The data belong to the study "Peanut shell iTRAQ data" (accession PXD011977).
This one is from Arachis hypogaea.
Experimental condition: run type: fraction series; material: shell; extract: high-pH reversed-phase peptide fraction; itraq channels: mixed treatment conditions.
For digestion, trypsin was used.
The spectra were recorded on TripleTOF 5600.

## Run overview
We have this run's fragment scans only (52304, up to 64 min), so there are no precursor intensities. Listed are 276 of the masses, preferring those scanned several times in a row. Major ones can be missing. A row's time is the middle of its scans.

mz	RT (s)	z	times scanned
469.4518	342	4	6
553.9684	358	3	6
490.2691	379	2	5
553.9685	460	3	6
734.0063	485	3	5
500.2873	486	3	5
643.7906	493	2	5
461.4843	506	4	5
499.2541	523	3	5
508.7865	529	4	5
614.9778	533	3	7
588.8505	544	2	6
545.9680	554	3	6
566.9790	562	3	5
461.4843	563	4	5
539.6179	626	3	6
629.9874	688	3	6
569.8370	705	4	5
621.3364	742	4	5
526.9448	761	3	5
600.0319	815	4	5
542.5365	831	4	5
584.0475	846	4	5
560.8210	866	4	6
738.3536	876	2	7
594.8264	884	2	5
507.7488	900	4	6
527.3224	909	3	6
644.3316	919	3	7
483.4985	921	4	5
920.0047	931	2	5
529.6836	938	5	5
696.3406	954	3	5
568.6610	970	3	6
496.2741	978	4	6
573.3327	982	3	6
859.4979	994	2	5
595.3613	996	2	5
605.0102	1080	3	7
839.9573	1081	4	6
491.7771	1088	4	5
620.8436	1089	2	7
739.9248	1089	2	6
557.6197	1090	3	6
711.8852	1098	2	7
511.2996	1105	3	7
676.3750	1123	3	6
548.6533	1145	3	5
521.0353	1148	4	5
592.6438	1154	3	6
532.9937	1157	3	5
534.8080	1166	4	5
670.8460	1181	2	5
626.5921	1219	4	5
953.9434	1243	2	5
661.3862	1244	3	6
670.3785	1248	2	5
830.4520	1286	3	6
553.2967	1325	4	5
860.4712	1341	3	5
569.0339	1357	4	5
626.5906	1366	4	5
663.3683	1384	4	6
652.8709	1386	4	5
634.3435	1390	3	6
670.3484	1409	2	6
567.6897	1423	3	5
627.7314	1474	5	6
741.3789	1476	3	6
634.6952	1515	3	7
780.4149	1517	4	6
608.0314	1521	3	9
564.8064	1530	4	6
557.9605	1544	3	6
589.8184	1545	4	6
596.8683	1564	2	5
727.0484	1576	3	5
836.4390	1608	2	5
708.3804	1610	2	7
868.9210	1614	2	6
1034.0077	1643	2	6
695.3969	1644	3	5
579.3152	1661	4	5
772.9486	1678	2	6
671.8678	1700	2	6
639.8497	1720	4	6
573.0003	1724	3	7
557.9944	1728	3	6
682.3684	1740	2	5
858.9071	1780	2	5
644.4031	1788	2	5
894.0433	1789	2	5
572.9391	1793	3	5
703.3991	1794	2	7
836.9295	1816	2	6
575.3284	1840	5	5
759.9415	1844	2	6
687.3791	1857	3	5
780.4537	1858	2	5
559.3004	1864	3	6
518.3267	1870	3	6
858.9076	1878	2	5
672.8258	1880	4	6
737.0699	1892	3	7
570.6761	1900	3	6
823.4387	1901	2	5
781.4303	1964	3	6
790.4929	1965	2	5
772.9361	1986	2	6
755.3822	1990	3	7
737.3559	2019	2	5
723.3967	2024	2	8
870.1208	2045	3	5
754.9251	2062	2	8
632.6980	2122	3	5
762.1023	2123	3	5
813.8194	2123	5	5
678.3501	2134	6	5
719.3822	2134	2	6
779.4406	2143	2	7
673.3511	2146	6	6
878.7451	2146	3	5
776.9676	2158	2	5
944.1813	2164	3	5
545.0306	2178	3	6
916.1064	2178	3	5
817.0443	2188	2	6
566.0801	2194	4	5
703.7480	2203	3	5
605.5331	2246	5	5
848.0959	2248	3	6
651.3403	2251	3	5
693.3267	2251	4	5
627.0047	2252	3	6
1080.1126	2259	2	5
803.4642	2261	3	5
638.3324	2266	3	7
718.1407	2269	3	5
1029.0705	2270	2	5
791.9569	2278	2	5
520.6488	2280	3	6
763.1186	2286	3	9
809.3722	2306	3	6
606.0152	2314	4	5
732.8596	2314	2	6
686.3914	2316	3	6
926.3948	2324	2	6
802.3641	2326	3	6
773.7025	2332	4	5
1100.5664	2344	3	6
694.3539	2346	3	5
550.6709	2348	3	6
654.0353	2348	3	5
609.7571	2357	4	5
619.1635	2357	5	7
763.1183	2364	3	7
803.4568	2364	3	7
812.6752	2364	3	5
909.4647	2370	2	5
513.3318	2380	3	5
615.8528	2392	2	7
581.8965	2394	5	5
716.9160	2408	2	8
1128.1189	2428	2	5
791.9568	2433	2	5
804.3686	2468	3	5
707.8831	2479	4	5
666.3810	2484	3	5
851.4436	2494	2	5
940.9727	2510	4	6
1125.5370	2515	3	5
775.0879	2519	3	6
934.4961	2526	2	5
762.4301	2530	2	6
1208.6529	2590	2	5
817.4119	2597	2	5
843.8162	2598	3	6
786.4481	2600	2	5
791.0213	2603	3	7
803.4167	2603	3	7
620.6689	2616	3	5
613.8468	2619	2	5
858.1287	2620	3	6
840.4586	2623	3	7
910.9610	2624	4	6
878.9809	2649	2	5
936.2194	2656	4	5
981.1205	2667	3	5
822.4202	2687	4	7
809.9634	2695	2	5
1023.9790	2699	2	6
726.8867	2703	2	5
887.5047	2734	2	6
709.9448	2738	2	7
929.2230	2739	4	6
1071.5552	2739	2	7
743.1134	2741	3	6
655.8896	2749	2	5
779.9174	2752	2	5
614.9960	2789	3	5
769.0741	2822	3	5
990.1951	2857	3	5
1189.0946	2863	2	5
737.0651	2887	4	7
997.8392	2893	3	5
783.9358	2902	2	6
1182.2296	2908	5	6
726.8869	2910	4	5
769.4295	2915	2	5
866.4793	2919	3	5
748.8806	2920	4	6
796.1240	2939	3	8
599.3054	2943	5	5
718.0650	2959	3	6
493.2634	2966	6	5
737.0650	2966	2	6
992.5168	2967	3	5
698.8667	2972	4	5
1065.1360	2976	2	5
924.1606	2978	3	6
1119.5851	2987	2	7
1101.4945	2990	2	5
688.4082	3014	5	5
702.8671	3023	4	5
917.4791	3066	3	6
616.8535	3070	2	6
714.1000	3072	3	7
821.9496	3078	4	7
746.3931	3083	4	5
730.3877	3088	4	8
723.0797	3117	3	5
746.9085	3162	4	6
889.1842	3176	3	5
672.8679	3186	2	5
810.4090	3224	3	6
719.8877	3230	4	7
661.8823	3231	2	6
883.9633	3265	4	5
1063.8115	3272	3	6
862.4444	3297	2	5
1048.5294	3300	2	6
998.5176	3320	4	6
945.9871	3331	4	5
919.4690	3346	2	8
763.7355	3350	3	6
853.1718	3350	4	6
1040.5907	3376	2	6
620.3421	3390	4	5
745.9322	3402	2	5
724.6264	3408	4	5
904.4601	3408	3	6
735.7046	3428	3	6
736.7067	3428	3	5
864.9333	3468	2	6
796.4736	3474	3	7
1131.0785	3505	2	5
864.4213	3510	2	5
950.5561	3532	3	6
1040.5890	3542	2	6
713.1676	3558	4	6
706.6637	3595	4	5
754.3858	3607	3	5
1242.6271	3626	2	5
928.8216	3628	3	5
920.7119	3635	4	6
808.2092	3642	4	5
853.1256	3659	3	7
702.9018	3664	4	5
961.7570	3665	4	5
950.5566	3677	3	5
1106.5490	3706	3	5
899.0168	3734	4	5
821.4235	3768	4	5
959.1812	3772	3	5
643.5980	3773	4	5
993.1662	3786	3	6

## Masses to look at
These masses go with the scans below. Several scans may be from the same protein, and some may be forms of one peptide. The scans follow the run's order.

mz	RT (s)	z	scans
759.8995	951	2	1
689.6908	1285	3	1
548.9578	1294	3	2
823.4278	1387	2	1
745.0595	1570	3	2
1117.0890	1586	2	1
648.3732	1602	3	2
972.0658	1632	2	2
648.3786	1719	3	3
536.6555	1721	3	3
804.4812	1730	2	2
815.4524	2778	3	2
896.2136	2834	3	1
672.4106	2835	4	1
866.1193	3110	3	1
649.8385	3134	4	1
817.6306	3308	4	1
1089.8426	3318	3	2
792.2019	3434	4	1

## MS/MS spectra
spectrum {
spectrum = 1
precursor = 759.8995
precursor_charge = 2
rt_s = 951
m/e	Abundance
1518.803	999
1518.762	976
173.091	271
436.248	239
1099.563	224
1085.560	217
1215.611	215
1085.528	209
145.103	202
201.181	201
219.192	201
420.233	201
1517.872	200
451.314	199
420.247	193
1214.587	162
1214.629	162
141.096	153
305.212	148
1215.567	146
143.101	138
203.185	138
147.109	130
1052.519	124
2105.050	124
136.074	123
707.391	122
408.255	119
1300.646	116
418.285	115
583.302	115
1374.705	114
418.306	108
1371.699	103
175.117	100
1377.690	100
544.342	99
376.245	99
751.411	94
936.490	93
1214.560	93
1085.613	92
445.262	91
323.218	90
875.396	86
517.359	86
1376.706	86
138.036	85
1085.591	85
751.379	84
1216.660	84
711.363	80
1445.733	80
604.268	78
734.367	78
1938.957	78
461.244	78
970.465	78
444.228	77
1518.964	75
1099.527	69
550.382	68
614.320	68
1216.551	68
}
Explained peaks: y1 +R = 175.117; y4 +NTA = 461.244; y6 +FV = 707.391; y8 +QT = 936.490; y9 +Y = 1099.563; b1 +(itraq8)-D = 420.233; b2 +Y = 583.302; b3 +Q = 711.363; y4-NH3 = 444.228; prec-NH3++ = 751.379; imm Y = 136.074; intact tag = 305.212
Putative peptide: (itraq8)-DYQTFVNTAR 90%
From: E2 ubiquitin-conjugating enzyme (Ahy_A08g041189, A0A445C1Y5)

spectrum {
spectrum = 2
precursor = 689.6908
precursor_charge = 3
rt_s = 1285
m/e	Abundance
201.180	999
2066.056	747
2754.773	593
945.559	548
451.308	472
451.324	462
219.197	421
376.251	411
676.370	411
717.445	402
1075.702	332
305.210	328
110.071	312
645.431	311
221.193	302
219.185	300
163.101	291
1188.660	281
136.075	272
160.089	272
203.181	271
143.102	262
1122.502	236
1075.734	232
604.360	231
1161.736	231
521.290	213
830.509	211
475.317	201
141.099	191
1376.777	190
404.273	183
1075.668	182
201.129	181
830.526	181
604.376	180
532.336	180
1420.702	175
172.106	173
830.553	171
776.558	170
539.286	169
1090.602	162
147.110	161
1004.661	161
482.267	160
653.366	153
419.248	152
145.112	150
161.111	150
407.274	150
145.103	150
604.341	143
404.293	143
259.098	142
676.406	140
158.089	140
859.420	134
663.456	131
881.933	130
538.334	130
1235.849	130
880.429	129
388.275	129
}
Explained peaks: y6 = 676.370; y8 +LR = 945.559; y12 = 1420.702; b1 +(itraq8)-N = 419.248; b2 +I = 532.336; b7 = 1122.502; y1-NH3 = 158.089; imm Y = 136.075; intact tag = 305.210
Putative peptide: (itraq8)-NIDNMDDLRPGAIYR 55% or something unlisted 45%
From: ABC-type xenobiotic transporter (Ahy_B03g061840, A0A444ZS73), if the peptide is right
Probable co-eluting peptide: (itraq8)-AVEILVK(itraq8), 2+, precursor 690.46. Ions: b2 = 475.317; b3 = 604.360; b4 = 717.445; b5 = 830.526; y6 = 1004.661

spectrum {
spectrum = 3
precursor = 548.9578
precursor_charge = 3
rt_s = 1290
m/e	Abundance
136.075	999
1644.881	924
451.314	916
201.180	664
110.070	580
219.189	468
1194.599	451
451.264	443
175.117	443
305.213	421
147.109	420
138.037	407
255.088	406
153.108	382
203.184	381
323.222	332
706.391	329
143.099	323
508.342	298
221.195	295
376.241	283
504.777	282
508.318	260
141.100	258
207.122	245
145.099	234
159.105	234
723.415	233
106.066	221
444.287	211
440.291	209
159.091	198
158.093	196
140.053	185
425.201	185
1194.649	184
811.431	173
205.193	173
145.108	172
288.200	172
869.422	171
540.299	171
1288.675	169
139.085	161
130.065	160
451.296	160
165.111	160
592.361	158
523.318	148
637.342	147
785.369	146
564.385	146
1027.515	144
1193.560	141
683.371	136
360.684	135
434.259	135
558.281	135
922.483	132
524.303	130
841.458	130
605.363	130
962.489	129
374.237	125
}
Explained peaks: y1 +R = 175.117; y2 +L = 288.200; y3 +Y = 451.264; y5 +AD = 637.342; b3 +(itraq8)-RFD = 723.415; b6++ +LGD = 504.777; b7++ +A = 540.299; b8 +D = 1194.599; y1-NH3 = 158.093; b3-NH3 = 706.391; imm Y = 136.075; intact tag = 305.213
Putative peptide: (itraq8)-RFDLGDADYLR 99%
From: 1,4-alpha-glucan-branching enzyme 1, chloroplastic/amyloplastic (Ahy_A06g028110, A0A445CQC8)

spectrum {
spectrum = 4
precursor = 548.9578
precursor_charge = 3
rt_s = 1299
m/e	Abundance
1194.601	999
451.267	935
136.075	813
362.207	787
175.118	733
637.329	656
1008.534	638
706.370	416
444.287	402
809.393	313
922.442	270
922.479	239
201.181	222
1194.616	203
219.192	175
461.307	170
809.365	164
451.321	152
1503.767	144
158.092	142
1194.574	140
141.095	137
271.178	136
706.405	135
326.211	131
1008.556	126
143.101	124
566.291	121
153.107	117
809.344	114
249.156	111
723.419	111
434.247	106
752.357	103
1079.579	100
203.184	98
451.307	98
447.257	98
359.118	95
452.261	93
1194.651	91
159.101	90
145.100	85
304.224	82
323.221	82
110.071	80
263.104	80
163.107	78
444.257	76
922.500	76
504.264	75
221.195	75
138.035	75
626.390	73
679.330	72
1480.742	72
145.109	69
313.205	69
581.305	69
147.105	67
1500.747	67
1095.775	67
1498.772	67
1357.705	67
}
The same precursor as scan 3 and at about the same time. The peaks in common include scan 3's b3, b8, y1, y3 and y5.
Explained peaks: y1 +R = 175.118; y3 +YL = 451.267; y4 +D = 566.291; y5 +A = 637.329; y6 +D = 752.357; y7 +G = 809.365; y8 +L = 922.479; b1 +(itraq8)-R = 461.307; b3 +FD = 723.419; b3++ = 362.207; b5++ +LG = 447.257; b6 +D = 1008.534; b7 +A = 1079.579; b8 +D = 1194.601; b9++ +Y = 679.330; y1-NH3 = 158.092; y2-NH3 = 271.178; y3-NH3 = 434.247; b3-NH3 = 706.370; FD internal = 263.104; GDAD internal = 359.118; imm Y = 136.075
Putative peptide: (itraq8)-RFDLGDADYLR 99%
From: 1,4-alpha-glucan-branching enzyme 1, chloroplastic/amyloplastic (Ahy_A06g028110, A0A445CQC8)

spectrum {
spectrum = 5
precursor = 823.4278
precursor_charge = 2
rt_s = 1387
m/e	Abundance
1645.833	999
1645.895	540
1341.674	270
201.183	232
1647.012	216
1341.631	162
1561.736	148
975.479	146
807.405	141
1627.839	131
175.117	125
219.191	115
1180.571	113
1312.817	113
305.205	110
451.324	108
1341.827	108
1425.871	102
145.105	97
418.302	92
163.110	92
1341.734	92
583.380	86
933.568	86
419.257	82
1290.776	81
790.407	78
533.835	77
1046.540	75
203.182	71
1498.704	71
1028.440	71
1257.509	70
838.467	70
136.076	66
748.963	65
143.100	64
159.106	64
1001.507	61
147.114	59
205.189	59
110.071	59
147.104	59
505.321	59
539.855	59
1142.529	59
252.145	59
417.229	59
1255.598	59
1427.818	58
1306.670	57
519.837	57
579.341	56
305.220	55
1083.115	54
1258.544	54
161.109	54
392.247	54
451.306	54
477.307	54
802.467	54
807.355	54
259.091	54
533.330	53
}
Explained peaks: y1 +R = 175.117; y8 = 1028.440; b1 +(itraq8)-S = 392.247; b2 +L = 505.321; b9-H2O = 1306.670; imm Y = 136.076
Putative peptide: (itraq8)-SLLNENEYGFR 90%
From: Uncharacterized protein (Ahy_A03g016089, A0A445E284)

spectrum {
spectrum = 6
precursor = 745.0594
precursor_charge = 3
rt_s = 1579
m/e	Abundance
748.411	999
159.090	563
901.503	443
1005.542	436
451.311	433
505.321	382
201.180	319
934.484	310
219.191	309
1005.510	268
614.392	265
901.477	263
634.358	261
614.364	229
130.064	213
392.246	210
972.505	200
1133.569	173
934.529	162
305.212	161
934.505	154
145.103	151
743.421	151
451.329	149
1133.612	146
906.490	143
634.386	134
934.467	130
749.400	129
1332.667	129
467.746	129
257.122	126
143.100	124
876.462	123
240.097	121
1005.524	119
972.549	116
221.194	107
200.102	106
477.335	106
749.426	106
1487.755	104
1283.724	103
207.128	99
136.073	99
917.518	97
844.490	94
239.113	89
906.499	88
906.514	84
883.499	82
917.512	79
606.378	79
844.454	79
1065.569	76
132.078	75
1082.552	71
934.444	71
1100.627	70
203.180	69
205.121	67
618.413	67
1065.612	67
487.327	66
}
Explained peaks: y1 +K(itraq8) = 451.311; y2 +Y = 614.392; y3 +E = 743.421; y4 +T = 844.454; y5 +G = 901.503; y6 +A = 972.549; b1 +(itraq8)-S = 392.246; b2 +L = 505.321; b3 +E = 634.358; b4 +N = 748.411; b5 +W = 934.484; b6 +A = 1005.524; b7 +Q = 1133.569; b9 +QA = 1332.667; y5-H2O = 883.499; y7-H2O = 1082.552; b2-H2O = 487.327; a2 = 477.335; a3 = 606.378; a5 = 906.490; AQ internal = 200.102; QQ internal = 257.122; imm Y = 136.073; imm W = 159.090; intact tag = 305.212
Putative peptide: (itraq8)-SLENWAQQAGTEYK(itraq8) 99%
From: AMP-dependent synthetase/ligase domain-containing protein (Ahy_A09g045562, A0A445BMM9)

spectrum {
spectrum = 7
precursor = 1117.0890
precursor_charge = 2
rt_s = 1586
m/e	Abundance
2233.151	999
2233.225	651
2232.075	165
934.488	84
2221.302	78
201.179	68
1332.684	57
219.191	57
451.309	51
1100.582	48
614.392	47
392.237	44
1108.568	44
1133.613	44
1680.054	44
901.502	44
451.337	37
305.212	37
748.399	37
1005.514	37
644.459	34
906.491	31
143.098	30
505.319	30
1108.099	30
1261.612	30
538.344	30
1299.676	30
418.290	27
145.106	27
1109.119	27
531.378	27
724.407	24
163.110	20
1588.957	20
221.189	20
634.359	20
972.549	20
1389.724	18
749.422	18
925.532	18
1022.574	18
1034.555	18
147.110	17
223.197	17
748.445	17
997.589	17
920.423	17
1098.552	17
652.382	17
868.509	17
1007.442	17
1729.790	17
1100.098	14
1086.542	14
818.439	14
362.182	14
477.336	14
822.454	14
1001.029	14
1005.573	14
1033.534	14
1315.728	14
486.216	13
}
Same neutral mass as scan 6, in a different charge state and at about the same time. The peaks in common include that scan's b4, b5, b6, b9, y1, y2, y5 and y6.
Explained peaks: y1 +K(itraq8) = 451.309; y2 +Y = 614.392; y5 +GTE = 901.502; y6 +A = 972.549; y7 +Q = 1100.582; y9 +AQ = 1299.676; b1 +(itraq8)-S = 392.237; b2 +L = 505.319; b3 +E = 634.359; b4 +N = 748.399; b5 +W = 934.488; b6 +A = 1005.514; b9 +QQA = 1332.684; b10 +G = 1389.724; a2 = 477.336; a5 = 906.491; prec-H2O++ = 1108.099; prec-NH3++ = 1108.568; prec = 2233.151; intact tag = 305.212
Putative peptide: (itraq8)-SLENWAQQAGTEYK(itraq8) 99%
From: AMP-dependent synthetase/ligase domain-containing protein (Ahy_A09g045562, A0A445BMM9)

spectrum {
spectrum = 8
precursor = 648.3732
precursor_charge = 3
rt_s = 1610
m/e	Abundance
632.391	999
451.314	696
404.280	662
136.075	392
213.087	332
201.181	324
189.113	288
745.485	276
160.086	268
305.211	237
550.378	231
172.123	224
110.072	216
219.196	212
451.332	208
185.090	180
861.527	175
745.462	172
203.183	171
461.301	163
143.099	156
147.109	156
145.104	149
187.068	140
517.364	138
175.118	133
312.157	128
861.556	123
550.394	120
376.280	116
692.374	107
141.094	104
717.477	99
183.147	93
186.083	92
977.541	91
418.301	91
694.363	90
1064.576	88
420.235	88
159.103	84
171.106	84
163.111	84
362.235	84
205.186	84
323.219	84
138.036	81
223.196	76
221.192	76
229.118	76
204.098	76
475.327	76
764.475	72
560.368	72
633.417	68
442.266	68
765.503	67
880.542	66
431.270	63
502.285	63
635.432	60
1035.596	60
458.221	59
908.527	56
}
Explained peaks: y1 +K(itraq8) = 451.314; y2 +V = 550.394; y4 +DV = 764.475; y5 +P = 861.527; y5++ = 431.270; y7 +SS = 1035.596; b1 +(itraq8)-V = 404.280; b2 +I = 517.364; b3 +D = 632.391; b4 +L = 745.485; b5 +Y = 908.527; b7-H2O = 1064.576; a1 = 376.280; a4 = 717.477; a5 = 880.542; PDV internal = 312.157; imm Y = 136.075; intact tag = 305.211
Putative peptide: (itraq8)-VIDLYSSPDVVK(itraq8) 90%
From: Small ribosomal subunit protein uS10 domain-containing protein (Ahy_A06g026680, A0A445CL90)

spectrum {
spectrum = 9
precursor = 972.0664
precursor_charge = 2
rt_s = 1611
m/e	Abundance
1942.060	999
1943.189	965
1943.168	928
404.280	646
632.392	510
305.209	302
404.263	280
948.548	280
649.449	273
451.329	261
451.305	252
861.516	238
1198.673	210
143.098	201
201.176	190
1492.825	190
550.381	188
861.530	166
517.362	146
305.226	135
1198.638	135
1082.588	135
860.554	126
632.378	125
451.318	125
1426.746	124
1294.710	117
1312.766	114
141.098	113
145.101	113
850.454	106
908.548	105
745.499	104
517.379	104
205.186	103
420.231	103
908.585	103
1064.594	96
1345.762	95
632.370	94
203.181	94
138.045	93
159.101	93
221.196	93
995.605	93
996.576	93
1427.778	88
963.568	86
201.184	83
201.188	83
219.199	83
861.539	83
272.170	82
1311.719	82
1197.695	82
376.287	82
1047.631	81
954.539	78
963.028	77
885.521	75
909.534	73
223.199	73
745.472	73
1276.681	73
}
The same neutral mass as scan 8, in a different charge state and at about the same time. Recurring here: that scan's b1, b2, b3, b4, y1, y2 and y5.
Explained peaks: y1 +K(itraq8) = 451.318; y2 +V = 550.381; y3 +V = 649.449; y5 +PD = 861.539; y6 +S = 948.548; y8 +YS = 1198.673; y10 +DL = 1426.746; b1 +(itraq8)-V = 404.280; b2 +I = 517.362; b3 +D = 632.392; b4 +L = 745.472; b5 +Y = 908.548; b7 +SS = 1082.588; b11 = 1492.825; y9-NH3 = 1294.710; b7-H2O = 1064.594; b9-H2O = 1276.681; a1 = 376.287; prec-NH3++ = 963.568; intact tag = 305.209
Putative peptide: (itraq8)-VIDLYSSPDVVK(itraq8) 99%
From: Small ribosomal subunit protein uS10 domain-containing protein (Ahy_A06g026680, A0A445CL90)

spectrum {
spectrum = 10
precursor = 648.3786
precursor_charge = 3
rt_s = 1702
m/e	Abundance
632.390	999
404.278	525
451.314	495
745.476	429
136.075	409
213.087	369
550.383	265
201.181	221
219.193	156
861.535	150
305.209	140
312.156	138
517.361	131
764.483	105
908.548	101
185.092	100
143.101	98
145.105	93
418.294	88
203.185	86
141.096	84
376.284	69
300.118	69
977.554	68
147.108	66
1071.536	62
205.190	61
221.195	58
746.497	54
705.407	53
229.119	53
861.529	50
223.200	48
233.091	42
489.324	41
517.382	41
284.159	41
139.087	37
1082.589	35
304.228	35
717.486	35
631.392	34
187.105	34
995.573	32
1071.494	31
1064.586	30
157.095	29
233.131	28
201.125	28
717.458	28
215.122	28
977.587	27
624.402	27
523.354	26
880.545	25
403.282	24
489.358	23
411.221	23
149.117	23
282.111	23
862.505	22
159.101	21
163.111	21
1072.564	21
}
Same neutral mass as scan 9, at another charge, but 2 min later. Shared peaks include scan 9's b2, b3, b4, b5, b7, y1, y2 and y5.
Explained peaks: y1 +K(itraq8) = 451.314; y2 +V = 550.383; y4 +DV = 764.483; y5 +P = 861.535; b1 +(itraq8)-V = 404.278; b2 +I = 517.361; b3 +D = 632.390; b4 +L = 745.476; b5 +Y = 908.548; b6 +S = 995.573; b7 +S = 1082.589; b6-H2O = 977.554; b7-H2O = 1064.586; a1 = 376.284; a5 = 880.545; SP-CO internal = 157.095; SP internal = 185.092; ID-CO internal = 201.125; PD internal = 213.087; ID internal = 229.119; SPD internal = 300.118; PDV internal = 312.156; PDVV internal = 411.221; imm Y = 136.075; intact tag = 305.209
Putative peptide: (itraq8)-VIDLYSSPDVVK(itraq8) 99%
From: Small ribosomal subunit protein uS10 domain-containing protein (Ahy_A06g026680, A0A445CL90)

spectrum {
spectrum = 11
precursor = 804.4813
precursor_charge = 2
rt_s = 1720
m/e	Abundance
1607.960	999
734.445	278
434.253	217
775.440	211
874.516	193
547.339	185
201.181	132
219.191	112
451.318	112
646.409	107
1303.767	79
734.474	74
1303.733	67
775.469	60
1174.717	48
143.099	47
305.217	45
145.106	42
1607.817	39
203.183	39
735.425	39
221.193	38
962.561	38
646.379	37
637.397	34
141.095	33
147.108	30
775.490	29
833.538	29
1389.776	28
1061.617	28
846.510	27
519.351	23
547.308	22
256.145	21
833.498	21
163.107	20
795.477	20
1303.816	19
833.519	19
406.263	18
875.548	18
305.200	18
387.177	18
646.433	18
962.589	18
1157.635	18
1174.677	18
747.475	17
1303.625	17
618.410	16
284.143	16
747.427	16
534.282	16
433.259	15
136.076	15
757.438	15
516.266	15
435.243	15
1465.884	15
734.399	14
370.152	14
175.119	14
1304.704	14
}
Explained peaks: y1 +K(itraq8) = 451.318; y2 +W = 637.397; y3 +P = 734.445; y4 +V = 833.519; y5 +E = 962.561; y6 +V = 1061.617; y7 +L = 1174.717; b1 +(itraq8)-E = 434.253; b2 +L = 547.339; b3 +V = 646.409; b4 +E = 775.440; b5 +V = 874.516; b7 +PW = 1157.635; b4-H2O = 757.438; a1 = 406.263; a2 = 519.351; a3 = 618.410; prec-H2O++ = 795.477; prec = 1607.960
Putative peptide: (itraq8)-ELVEVPWK(itraq8) 99%
From: AMP-dependent synthetase/ligase domain-containing protein (Ahy_A09g045562, A0A445BMM9)

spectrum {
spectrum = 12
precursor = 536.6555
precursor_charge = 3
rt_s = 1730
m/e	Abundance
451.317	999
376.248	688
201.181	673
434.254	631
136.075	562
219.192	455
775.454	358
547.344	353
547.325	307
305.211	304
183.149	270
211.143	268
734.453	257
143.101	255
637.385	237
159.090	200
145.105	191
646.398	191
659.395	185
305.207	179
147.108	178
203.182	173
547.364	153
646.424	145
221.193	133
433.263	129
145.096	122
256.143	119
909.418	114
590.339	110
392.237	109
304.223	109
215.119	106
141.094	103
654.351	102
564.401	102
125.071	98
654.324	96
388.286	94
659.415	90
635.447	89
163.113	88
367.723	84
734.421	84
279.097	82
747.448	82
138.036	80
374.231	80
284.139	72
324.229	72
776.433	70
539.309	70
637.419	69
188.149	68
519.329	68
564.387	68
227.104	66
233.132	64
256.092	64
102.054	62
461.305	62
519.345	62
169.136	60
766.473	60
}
The same neutral mass as scan 11, at another charge and at about the same time. Shared peaks include scan 11's b1, b2, b3, b4, y1, y2 and y3.
Explained peaks: y1 +K(itraq8) = 451.317; y2 +W = 637.385; y3 +P = 734.453; y3++ = 367.723; b1 +(itraq8)-E = 434.254; b2 +L = 547.344; b3 +V = 646.398; b4 +E = 775.454; a2 = 519.345; a4 = 747.448; imm E = 102.054; imm W = 159.090; intact tag = 305.211
Putative peptide: (itraq8)-ELVEVPWK(itraq8) 99%
From: AMP-dependent synthetase/ligase domain-containing protein (Ahy_A09g045562, A0A445BMM9)

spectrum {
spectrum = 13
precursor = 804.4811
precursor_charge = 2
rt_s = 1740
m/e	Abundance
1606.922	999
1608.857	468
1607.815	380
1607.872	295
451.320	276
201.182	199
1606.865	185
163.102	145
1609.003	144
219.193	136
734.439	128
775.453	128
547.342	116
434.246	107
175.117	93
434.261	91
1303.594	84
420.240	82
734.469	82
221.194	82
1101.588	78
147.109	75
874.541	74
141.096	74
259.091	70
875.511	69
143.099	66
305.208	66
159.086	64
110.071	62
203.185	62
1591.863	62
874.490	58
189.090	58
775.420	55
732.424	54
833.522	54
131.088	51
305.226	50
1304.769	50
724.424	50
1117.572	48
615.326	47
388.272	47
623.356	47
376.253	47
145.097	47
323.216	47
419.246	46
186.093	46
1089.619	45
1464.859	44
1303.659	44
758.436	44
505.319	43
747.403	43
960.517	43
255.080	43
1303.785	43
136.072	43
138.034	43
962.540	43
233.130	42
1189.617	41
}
Same precursor as scan 11 and at about the same time. Shared peaks include that scan's b1, b2, b4, y1 and y4.
Explained peaks: y1 +K(itraq8) = 451.320; y4 +VPW = 833.522; b1 +(itraq8)-E = 434.261; b2 +L = 547.342; b4 +VE = 775.453
Putative peptide: (itraq8)-ELVEVPWK(itraq8) 90%
From: AMP-dependent synthetase/ligase domain-containing protein (Ahy_A09g045562, A0A445BMM9)

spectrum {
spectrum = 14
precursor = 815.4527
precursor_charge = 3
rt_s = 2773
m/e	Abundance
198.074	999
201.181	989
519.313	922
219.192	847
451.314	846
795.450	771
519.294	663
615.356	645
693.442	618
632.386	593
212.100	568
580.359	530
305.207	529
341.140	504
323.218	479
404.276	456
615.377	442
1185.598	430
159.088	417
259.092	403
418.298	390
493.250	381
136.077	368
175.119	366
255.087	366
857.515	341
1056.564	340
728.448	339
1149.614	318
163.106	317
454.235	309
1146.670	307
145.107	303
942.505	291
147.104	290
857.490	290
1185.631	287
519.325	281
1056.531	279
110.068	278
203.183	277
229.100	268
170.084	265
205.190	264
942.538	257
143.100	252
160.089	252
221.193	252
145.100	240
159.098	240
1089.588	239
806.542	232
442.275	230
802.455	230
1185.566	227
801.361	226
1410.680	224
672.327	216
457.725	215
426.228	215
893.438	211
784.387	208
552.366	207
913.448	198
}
Explained peaks: y1 +K(itraq8) = 451.314; y2 +E = 580.359; y3 +I = 693.442; y4 +I = 806.542; y7 +PNE = 1146.670; b1 +(itraq8)-V = 404.276; b2 +D = 519.313; b3 +I = 632.386; b4 +Y = 795.450; b5 +F = 942.538; b6 +N = 1056.564; b7 +E = 1185.598; imm Y = 136.077
Putative peptide: (itraq8)-VDIYFNEIPNEIIEK(itraq8) 99%
From: Maf-like protein (Ahy_A03g010149, A0A445DLB3)

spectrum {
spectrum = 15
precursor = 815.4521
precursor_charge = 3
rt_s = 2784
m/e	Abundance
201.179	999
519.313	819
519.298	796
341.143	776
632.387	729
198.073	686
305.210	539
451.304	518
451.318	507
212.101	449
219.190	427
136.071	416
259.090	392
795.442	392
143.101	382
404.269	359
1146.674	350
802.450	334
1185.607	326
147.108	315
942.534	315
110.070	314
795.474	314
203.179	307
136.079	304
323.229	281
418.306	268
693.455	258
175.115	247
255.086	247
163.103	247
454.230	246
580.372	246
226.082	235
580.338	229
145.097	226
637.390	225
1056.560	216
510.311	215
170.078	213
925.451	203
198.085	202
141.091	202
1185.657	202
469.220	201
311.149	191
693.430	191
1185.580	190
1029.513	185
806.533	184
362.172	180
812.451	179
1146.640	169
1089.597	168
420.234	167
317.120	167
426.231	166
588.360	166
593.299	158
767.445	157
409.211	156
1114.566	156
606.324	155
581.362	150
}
The same precursor as scan 14 and at about the same time. The peaks in common include that scan's b5, b6, b7, y1, y2, y3, y4 and y7.
Explained peaks: y1 +K(itraq8) = 451.318; y2 +E = 580.372; y3 +I = 693.455; y4 +I = 806.533; y7 +PNE = 1146.674; b2 +(itraq8)-VD = 519.313; b3 +I = 632.387; b4 +Y = 795.442; b5 +F = 942.534; b6 +N = 1056.560; b7 +E = 1185.607; NEIP internal = 454.230; imm Y = 136.079
Putative peptide: (itraq8)-VDIYFNEIPNEIIEK(itraq8) 99%
From: Maf-like protein (Ahy_A03g010149, A0A445DLB3)

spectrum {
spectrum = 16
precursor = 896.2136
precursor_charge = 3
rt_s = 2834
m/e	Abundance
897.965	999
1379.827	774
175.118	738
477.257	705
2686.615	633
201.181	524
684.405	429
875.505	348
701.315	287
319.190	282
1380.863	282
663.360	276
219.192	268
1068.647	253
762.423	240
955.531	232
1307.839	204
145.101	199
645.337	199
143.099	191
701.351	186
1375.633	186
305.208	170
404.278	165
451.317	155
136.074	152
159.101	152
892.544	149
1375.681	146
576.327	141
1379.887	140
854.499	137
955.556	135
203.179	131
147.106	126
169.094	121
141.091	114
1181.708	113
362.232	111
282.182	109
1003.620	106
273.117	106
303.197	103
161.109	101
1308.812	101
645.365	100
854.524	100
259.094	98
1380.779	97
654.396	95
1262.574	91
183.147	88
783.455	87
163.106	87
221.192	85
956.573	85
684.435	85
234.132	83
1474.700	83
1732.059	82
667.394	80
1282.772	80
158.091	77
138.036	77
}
Explained peaks: y1 +R = 175.118; y6 = 684.405; y7 +V = 783.455; y8 +A = 854.499; y9 +T = 955.556; y10 +L = 1068.647; y11 +L = 1181.708; y12 +T = 1282.772; y13 +P = 1379.827; b1 +(itraq8)-G = 362.232; b2 +D = 477.257; b3 +V = 576.327; b4 +S = 663.360; b5 +V = 762.423; b6 +L = 875.505; b7 +K(itraq8) = 1307.839; b7++ = 654.396; b11 = 1732.059; y1-NH3 = 158.091; y2-NH3 = 273.117; y16-H2O++ = 1003.620; b4-H2O = 645.337; prec = 2686.615; PAI internal = 282.182
Putative peptide: (itraq8)-GDVSVLK(itraq8)PTLLTAVPAILDR 99%
From: AMP-dependent synthetase/ligase domain-containing protein (Ahy_A09g045562, A0A445BMM9)

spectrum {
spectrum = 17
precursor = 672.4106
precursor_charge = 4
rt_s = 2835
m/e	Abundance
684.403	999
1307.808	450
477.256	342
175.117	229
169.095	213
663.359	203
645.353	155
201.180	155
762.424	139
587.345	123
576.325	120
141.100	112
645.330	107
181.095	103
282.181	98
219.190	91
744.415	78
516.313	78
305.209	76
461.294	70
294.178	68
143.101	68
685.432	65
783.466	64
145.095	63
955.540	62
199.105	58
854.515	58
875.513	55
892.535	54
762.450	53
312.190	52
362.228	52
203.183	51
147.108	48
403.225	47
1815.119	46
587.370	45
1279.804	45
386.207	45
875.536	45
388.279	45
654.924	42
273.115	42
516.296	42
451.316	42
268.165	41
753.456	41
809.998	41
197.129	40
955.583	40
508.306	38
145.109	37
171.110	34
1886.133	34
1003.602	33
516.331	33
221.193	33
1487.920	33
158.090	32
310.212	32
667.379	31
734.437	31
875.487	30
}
The same neutral mass as scan 16, in a different charge state and at about the same time. Recurring here: scan 16's b4, b5, b6, y1, y6, y7, y8 and y9.
Explained peaks: y1 +R = 175.117; y3 +LD = 403.225; y4 +I = 516.313; y5 +A = 587.345; y5++ = 294.178; y6 +P = 684.403; y7 +V = 783.466; y8 +A = 854.515; y9 +T = 955.540; b1 +(itraq8)-G = 362.228; b2 +D = 477.256; b3 +V = 576.325; b4 +S = 663.359; b5 +V = 762.424; b6 +L = 875.513; b7 +K(itraq8) = 1307.808; b9++ +PT = 753.456; b10++ +L = 809.998; y1-NH3 = 158.090; y2-NH3 = 273.115; y3-NH3 = 386.207; y6-NH3 = 667.379; b4-H2O = 645.353; b5-H2O = 744.415; b9-H2O = 1487.920; b12-H2O = 1815.119; b13-H2O = 1886.133; a7 = 1279.804; PA-CO internal = 141.100; PA internal = 169.095; AV internal = 171.110; PT-H2O internal = 181.095; VP internal = 197.129; PT internal = 199.105; AVP internal = 268.165; PAI internal = 282.181; PTL internal = 312.190; intact tag = 305.209
Putative peptide: (itraq8)-GDVSVLK(itraq8)PTLLTAVPAILDR 99%
From: AMP-dependent synthetase/ligase domain-containing protein (Ahy_A09g045562, A0A445BMM9)

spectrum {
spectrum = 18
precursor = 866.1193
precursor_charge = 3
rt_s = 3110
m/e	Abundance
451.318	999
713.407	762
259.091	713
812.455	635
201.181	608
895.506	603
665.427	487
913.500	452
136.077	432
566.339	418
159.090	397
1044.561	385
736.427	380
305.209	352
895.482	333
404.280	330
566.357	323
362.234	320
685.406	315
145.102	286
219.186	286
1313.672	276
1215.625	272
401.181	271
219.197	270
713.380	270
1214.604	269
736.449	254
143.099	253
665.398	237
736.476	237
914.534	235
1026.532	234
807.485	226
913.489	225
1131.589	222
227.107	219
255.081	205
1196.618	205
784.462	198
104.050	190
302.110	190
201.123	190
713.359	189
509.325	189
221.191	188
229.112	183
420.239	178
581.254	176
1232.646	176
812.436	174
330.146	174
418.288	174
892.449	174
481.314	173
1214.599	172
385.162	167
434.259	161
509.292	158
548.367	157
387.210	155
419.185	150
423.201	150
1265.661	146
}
Explained peaks: y1 +K(itraq8) = 451.318; y2 +D = 566.339; y3 +V = 665.427; y4 +A = 736.449; y5 +A = 807.485; y9 = 1265.661; b1 +(itraq8)-G = 362.234; b4 +FGF = 713.380; b5 +V = 812.455; b6 +T = 913.500; b7 +M = 1044.561; b8 +S = 1131.589; b9 +T = 1232.646; b6-H2O = 895.506; b7-H2O = 1026.532; b9-H2O = 1214.604; b10-H2O = 1313.672; a2 = 481.314; a5 = 784.462
Putative peptide: (itraq8)-GFGFVTMSTVEEAEAAVDK(itraq8) 99%
From: galactinol--sucrose galactosyltransferase (Ahy_B03g068695, A0A445AAQ5)

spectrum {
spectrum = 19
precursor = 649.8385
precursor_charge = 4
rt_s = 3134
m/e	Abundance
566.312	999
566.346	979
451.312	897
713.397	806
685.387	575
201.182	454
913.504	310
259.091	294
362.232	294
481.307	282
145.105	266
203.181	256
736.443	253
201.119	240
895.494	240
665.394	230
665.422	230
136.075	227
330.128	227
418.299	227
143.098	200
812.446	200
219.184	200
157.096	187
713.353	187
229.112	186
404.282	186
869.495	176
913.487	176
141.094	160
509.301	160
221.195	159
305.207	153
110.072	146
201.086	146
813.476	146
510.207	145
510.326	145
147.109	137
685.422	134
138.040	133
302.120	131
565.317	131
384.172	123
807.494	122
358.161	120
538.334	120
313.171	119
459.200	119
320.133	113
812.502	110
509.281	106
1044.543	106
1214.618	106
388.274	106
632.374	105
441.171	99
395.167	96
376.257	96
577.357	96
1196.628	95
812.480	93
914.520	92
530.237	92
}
The same neutral mass as scan 18, in a different charge state and at about the same time. The peaks in common include that scan's b5, b6, b7, y1, y2, y3, y4 and y5.
Explained peaks: y1 +K(itraq8) = 451.312; y2 +D = 566.346; y3 +V = 665.422; y4 +A = 736.443; y5 +A = 807.494; b1 +(itraq8)-G = 362.232; b2 +F = 509.301; b4 +GF = 713.397; b5 +V = 812.446; b6 +T = 913.504; b7 +M = 1044.543; b6-H2O = 895.494; b9-H2O = 1214.618; a2 = 481.307; a3 = 538.334; EEA internal = 330.128; VEE internal = 358.161
Putative peptide: (itraq8)-GFGFVTMSTVEEAEAAVDK(itraq8) 99%
From: galactinol--sucrose galactosyltransferase (Ahy_B03g068695, A0A445AAQ5)

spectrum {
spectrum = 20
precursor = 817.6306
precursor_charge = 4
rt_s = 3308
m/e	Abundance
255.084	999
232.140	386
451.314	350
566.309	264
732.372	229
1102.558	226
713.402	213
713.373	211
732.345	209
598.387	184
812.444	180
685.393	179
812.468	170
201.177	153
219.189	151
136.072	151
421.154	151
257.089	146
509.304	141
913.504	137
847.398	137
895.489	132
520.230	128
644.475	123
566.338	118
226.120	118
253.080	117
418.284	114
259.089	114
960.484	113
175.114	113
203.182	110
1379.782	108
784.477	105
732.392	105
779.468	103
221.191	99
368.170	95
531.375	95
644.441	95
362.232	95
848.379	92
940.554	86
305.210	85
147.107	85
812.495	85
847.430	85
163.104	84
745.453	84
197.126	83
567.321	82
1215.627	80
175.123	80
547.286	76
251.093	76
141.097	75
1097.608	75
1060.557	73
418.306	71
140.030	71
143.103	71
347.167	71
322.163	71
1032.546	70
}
Explained peaks: y1 +R = 175.123; y2 +G = 232.140; y3 +D = 347.167; y5 +SL = 547.286; y7 +GQ = 732.372; y8 +D = 847.398; y9 +L = 960.484; y11 +AA = 1102.558; y12 +I = 1215.627; b1 +(itraq8)-G = 362.232; b2 +F = 509.304; b3 +G = 566.338; b4 +F = 713.402; b5 +V = 812.468; b6 +T = 913.504; b7 +M(ox) = 1060.557; b6-H2O = 895.489
Putative peptide: (itraq8)-GFGFVTM(ox)TDESEMNDAIAALDGQSLDGR 85% or (itraq8)-GFGFVTMTDESEM(ox)NDAIAALDGQSLDGR 15%
Positional isomers that this scan does not fully resolve.
From: galactinol--sucrose galactosyltransferase (Ahy_B03g068695, A0A445AAQ5)

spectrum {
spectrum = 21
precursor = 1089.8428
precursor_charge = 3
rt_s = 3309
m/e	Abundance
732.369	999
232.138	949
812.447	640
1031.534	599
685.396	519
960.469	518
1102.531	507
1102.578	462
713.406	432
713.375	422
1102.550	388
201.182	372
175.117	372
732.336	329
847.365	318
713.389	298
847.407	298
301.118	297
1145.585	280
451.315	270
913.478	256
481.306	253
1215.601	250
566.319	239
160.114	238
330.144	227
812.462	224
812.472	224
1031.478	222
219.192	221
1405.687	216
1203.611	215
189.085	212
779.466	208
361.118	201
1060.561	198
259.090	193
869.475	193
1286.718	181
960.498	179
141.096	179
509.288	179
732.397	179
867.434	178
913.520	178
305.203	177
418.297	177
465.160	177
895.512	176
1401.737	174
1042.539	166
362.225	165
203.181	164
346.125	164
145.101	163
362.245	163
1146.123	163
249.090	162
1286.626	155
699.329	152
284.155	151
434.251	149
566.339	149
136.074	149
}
The same neutral mass as scan 20, in a different charge state and at about the same time. The peaks in common include that scan's b6, b7, y1, y2, y7, y8, y9 and y11.
Explained peaks: y1 +R = 175.117; y2 +G = 232.138; y7 = 732.369; y8 +D = 847.407; y9 +L = 960.469; y11 +AA = 1102.550; b3 +(itraq8)-GFG = 566.319; b4 +F = 713.389; b5 +V = 812.462; b6 +T = 913.520; b7 +M(ox) = 1060.561; b10 +TDE = 1405.687; y3-NH3 = 330.144; b6-H2O = 895.512; b7-H2O = 1042.539; a2 = 481.306; a4 = 685.396; TDE internal = 346.125; MND internal = 361.118
Putative peptide: (itraq8)-GFGFVTM(ox)TDESEMNDAIAALDGQSLDGR 75% or (itraq8)-GFGFVTMTDESEM(ox)NDAIAALDGQSLDGR 15%
Positional isomers that this scan does not fully resolve.
From: galactinol--sucrose galactosyltransferase (Ahy_B03g068695, A0A445AAQ5)

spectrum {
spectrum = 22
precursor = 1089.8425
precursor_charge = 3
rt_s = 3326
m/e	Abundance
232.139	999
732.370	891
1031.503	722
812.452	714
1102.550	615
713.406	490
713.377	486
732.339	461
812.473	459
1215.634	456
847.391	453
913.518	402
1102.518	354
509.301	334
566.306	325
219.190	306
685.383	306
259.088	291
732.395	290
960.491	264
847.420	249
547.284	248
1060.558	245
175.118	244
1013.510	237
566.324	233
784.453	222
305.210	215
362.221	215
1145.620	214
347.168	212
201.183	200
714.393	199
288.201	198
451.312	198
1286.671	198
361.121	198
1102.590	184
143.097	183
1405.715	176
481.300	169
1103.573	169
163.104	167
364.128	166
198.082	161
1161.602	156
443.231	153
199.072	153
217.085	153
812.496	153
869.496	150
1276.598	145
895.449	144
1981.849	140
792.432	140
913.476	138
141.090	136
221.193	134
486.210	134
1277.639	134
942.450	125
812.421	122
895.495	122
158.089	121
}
The same neutral mass as scan 20, at another charge and at about the same time. Recurring here: that scan's y2, y3, y5, y7, y8, y9, y11 and y12.
Explained peaks: y1 +R = 175.118; y2 +G = 232.139; y3 +D = 347.168; y5 +SL = 547.284; y7 +GQ = 732.370; y8 +D = 847.391; y9 +L = 960.491; y10 +A = 1031.503; y11 +A = 1102.550; y12 +I = 1215.634; y13 +A = 1286.671; b2 +(itraq8)-GF = 509.301; b3 +G = 566.324; b4 +F = 713.406; b5 +V = 812.452; b6 +T = 913.518; b7 +M(ox) = 1060.558; b8 +T = 1161.602; b9 +D = 1276.598; b15 = 1981.849; y1-NH3 = 158.089; y4-NH3 = 443.231; y9-H2O = 942.450; y10-H2O = 1013.510; b6-H2O = 895.495; a2 = 481.300; MND internal = 361.121; intact tag = 305.210
Putative peptide: (itraq8)-GFGFVTM(ox)TDESEMNDAIAALDGQSLDGR 98%
From: galactinol--sucrose galactosyltransferase (Ahy_B03g068695, A0A445AAQ5)

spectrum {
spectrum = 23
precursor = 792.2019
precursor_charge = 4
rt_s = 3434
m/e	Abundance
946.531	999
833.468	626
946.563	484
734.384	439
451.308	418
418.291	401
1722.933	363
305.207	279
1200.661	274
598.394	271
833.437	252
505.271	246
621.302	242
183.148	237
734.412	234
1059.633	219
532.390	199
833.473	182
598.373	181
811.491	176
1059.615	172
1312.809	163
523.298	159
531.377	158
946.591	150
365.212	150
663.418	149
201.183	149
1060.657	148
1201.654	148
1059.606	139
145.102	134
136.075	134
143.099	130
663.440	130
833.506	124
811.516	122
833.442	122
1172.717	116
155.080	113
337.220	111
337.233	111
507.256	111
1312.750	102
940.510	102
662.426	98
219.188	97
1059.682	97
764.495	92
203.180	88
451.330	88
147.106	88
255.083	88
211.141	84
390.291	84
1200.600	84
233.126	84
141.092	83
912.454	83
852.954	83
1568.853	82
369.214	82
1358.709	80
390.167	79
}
Explained peaks: y2 +FK(itraq8) = 598.394; y5 +GGV = 811.491; y8 +PYE = 1200.661; y10 +GT = 1358.709; y12 +PI = 1568.853; y14 +PG = 1722.933; b4 = 734.412; b5 +V = 833.468; b6 +L = 946.563; b7 +L = 1059.633; b8 +L = 1172.717; y14-H2O++ = 852.954; GTIP internal = 369.214; PYE internal = 390.167; imm Y = 136.075
Putative peptide: (itraq8)-SDNLVLLLGTIPGPIGTPYEGGVFK(itraq8) 90%
From: E2 ubiquitin-conjugating enzyme (Ahy_A08g041189, A0A445C1Y5)

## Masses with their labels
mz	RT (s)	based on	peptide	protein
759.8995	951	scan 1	(itraq8)-DYQTFVNTAR	E2 ubiquitin-conjugating enzyme (A0A445C1Y5)
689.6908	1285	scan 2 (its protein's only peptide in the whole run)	(itraq8)-NIDNMDDLRPGAIYR (uncertain)	ABC-type xenobiotic transporter (A0A444ZS73), if the peptide is right (rests on one peptide)
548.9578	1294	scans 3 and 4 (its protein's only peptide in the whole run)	(itraq8)-RFDLGDADYLR	1,4-alpha-glucan-branching enzyme 1, chloroplastic/amyloplastic (A0A445CQC8) (rests on one peptide)
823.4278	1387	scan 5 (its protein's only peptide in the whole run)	(itraq8)-SLLNENEYGFR	Uncharacterized protein (A0A445E284) (rests on one peptide)
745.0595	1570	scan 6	(itraq8)-SLENWAQQAGTEYK(itraq8)	AMP-dependent synthetase/ligase domain-containing protein (A0A445BMM9)
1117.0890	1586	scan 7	(itraq8)-SLENWAQQAGTEYK(itraq8)	AMP-dependent synthetase/ligase domain-containing protein (A0A445BMM9)
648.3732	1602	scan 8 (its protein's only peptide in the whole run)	(itraq8)-VIDLYSSPDVVK(itraq8)	Small ribosomal subunit protein uS10 domain-containing protein (A0A445CL90) (rests on one peptide)
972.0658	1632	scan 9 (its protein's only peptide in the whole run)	(itraq8)-VIDLYSSPDVVK(itraq8)	Small ribosomal subunit protein uS10 domain-containing protein (A0A445CL90) (rests on one peptide)
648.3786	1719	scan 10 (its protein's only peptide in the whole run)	(itraq8)-VIDLYSSPDVVK(itraq8)	Small ribosomal subunit protein uS10 domain-containing protein (A0A445CL90) (rests on one peptide)
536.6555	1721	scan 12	(itraq8)-ELVEVPWK(itraq8)	AMP-dependent synthetase/ligase domain-containing protein (A0A445BMM9)
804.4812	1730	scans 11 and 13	(itraq8)-ELVEVPWK(itraq8)	AMP-dependent synthetase/ligase domain-containing protein (A0A445BMM9)
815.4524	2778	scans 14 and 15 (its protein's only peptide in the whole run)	(itraq8)-VDIYFNEIPNEIIEK(itraq8)	Maf-like protein (A0A445DLB3) (rests on one peptide)
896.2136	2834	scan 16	(itraq8)-GDVSVLK(itraq8)PTLLTAVPAILDR	AMP-dependent synthetase/ligase domain-containing protein (A0A445BMM9)
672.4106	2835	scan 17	(itraq8)-GDVSVLK(itraq8)PTLLTAVPAILDR	AMP-dependent synthetase/ligase domain-containing protein (A0A445BMM9)
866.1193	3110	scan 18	(itraq8)-GFGFVTMSTVEEAEAAVDK(itraq8)	galactinol--sucrose galactosyltransferase (A0A445AAQ5)
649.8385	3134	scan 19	(itraq8)-GFGFVTMSTVEEAEAAVDK(itraq8)	galactinol--sucrose galactosyltransferase (A0A445AAQ5)
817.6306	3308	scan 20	(itraq8)-GFGFVTM(ox)TDESEMNDAIAALDGQSLDGR (site uncertain)	galactinol--sucrose galactosyltransferase (A0A445AAQ5)
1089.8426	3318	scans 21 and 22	(itraq8)-GFGFVTM(ox)TDESEMNDAIAALDGQSLDGR	galactinol--sucrose galactosyltransferase (A0A445AAQ5)
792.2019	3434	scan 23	(itraq8)-SDNLVLLLGTIPGPIGTPYEGGVFK(itraq8)	E2 ubiquitin-conjugating enzyme (A0A445C1Y5)

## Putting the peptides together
- Scans 1 and 23: 2 peptides of E2 ubiquitin-conjugating enzyme (Ahy_A08g041189, A0A445C1Y5). These scans cover residues 29-53 and 149-158 of its 208 residues.
- Scans 6, 7, 11, 12, 13, 16 and 17: 3 peptides of AMP-dependent synthetase/ligase domain-containing protein (Ahy_A09g045562, A0A445BMM9). These scans cover residues 78-85, 369-388 and 636-649 of its 736 residues.
- Scans 18, 19, 20, 21 and 22: 2 peptides of galactinol--sucrose galactosyltransferase (Ahy_B03g068695, A0A445AAQ5). These scans cover residues 959-977 and 1053-1080 of its 1095 residues.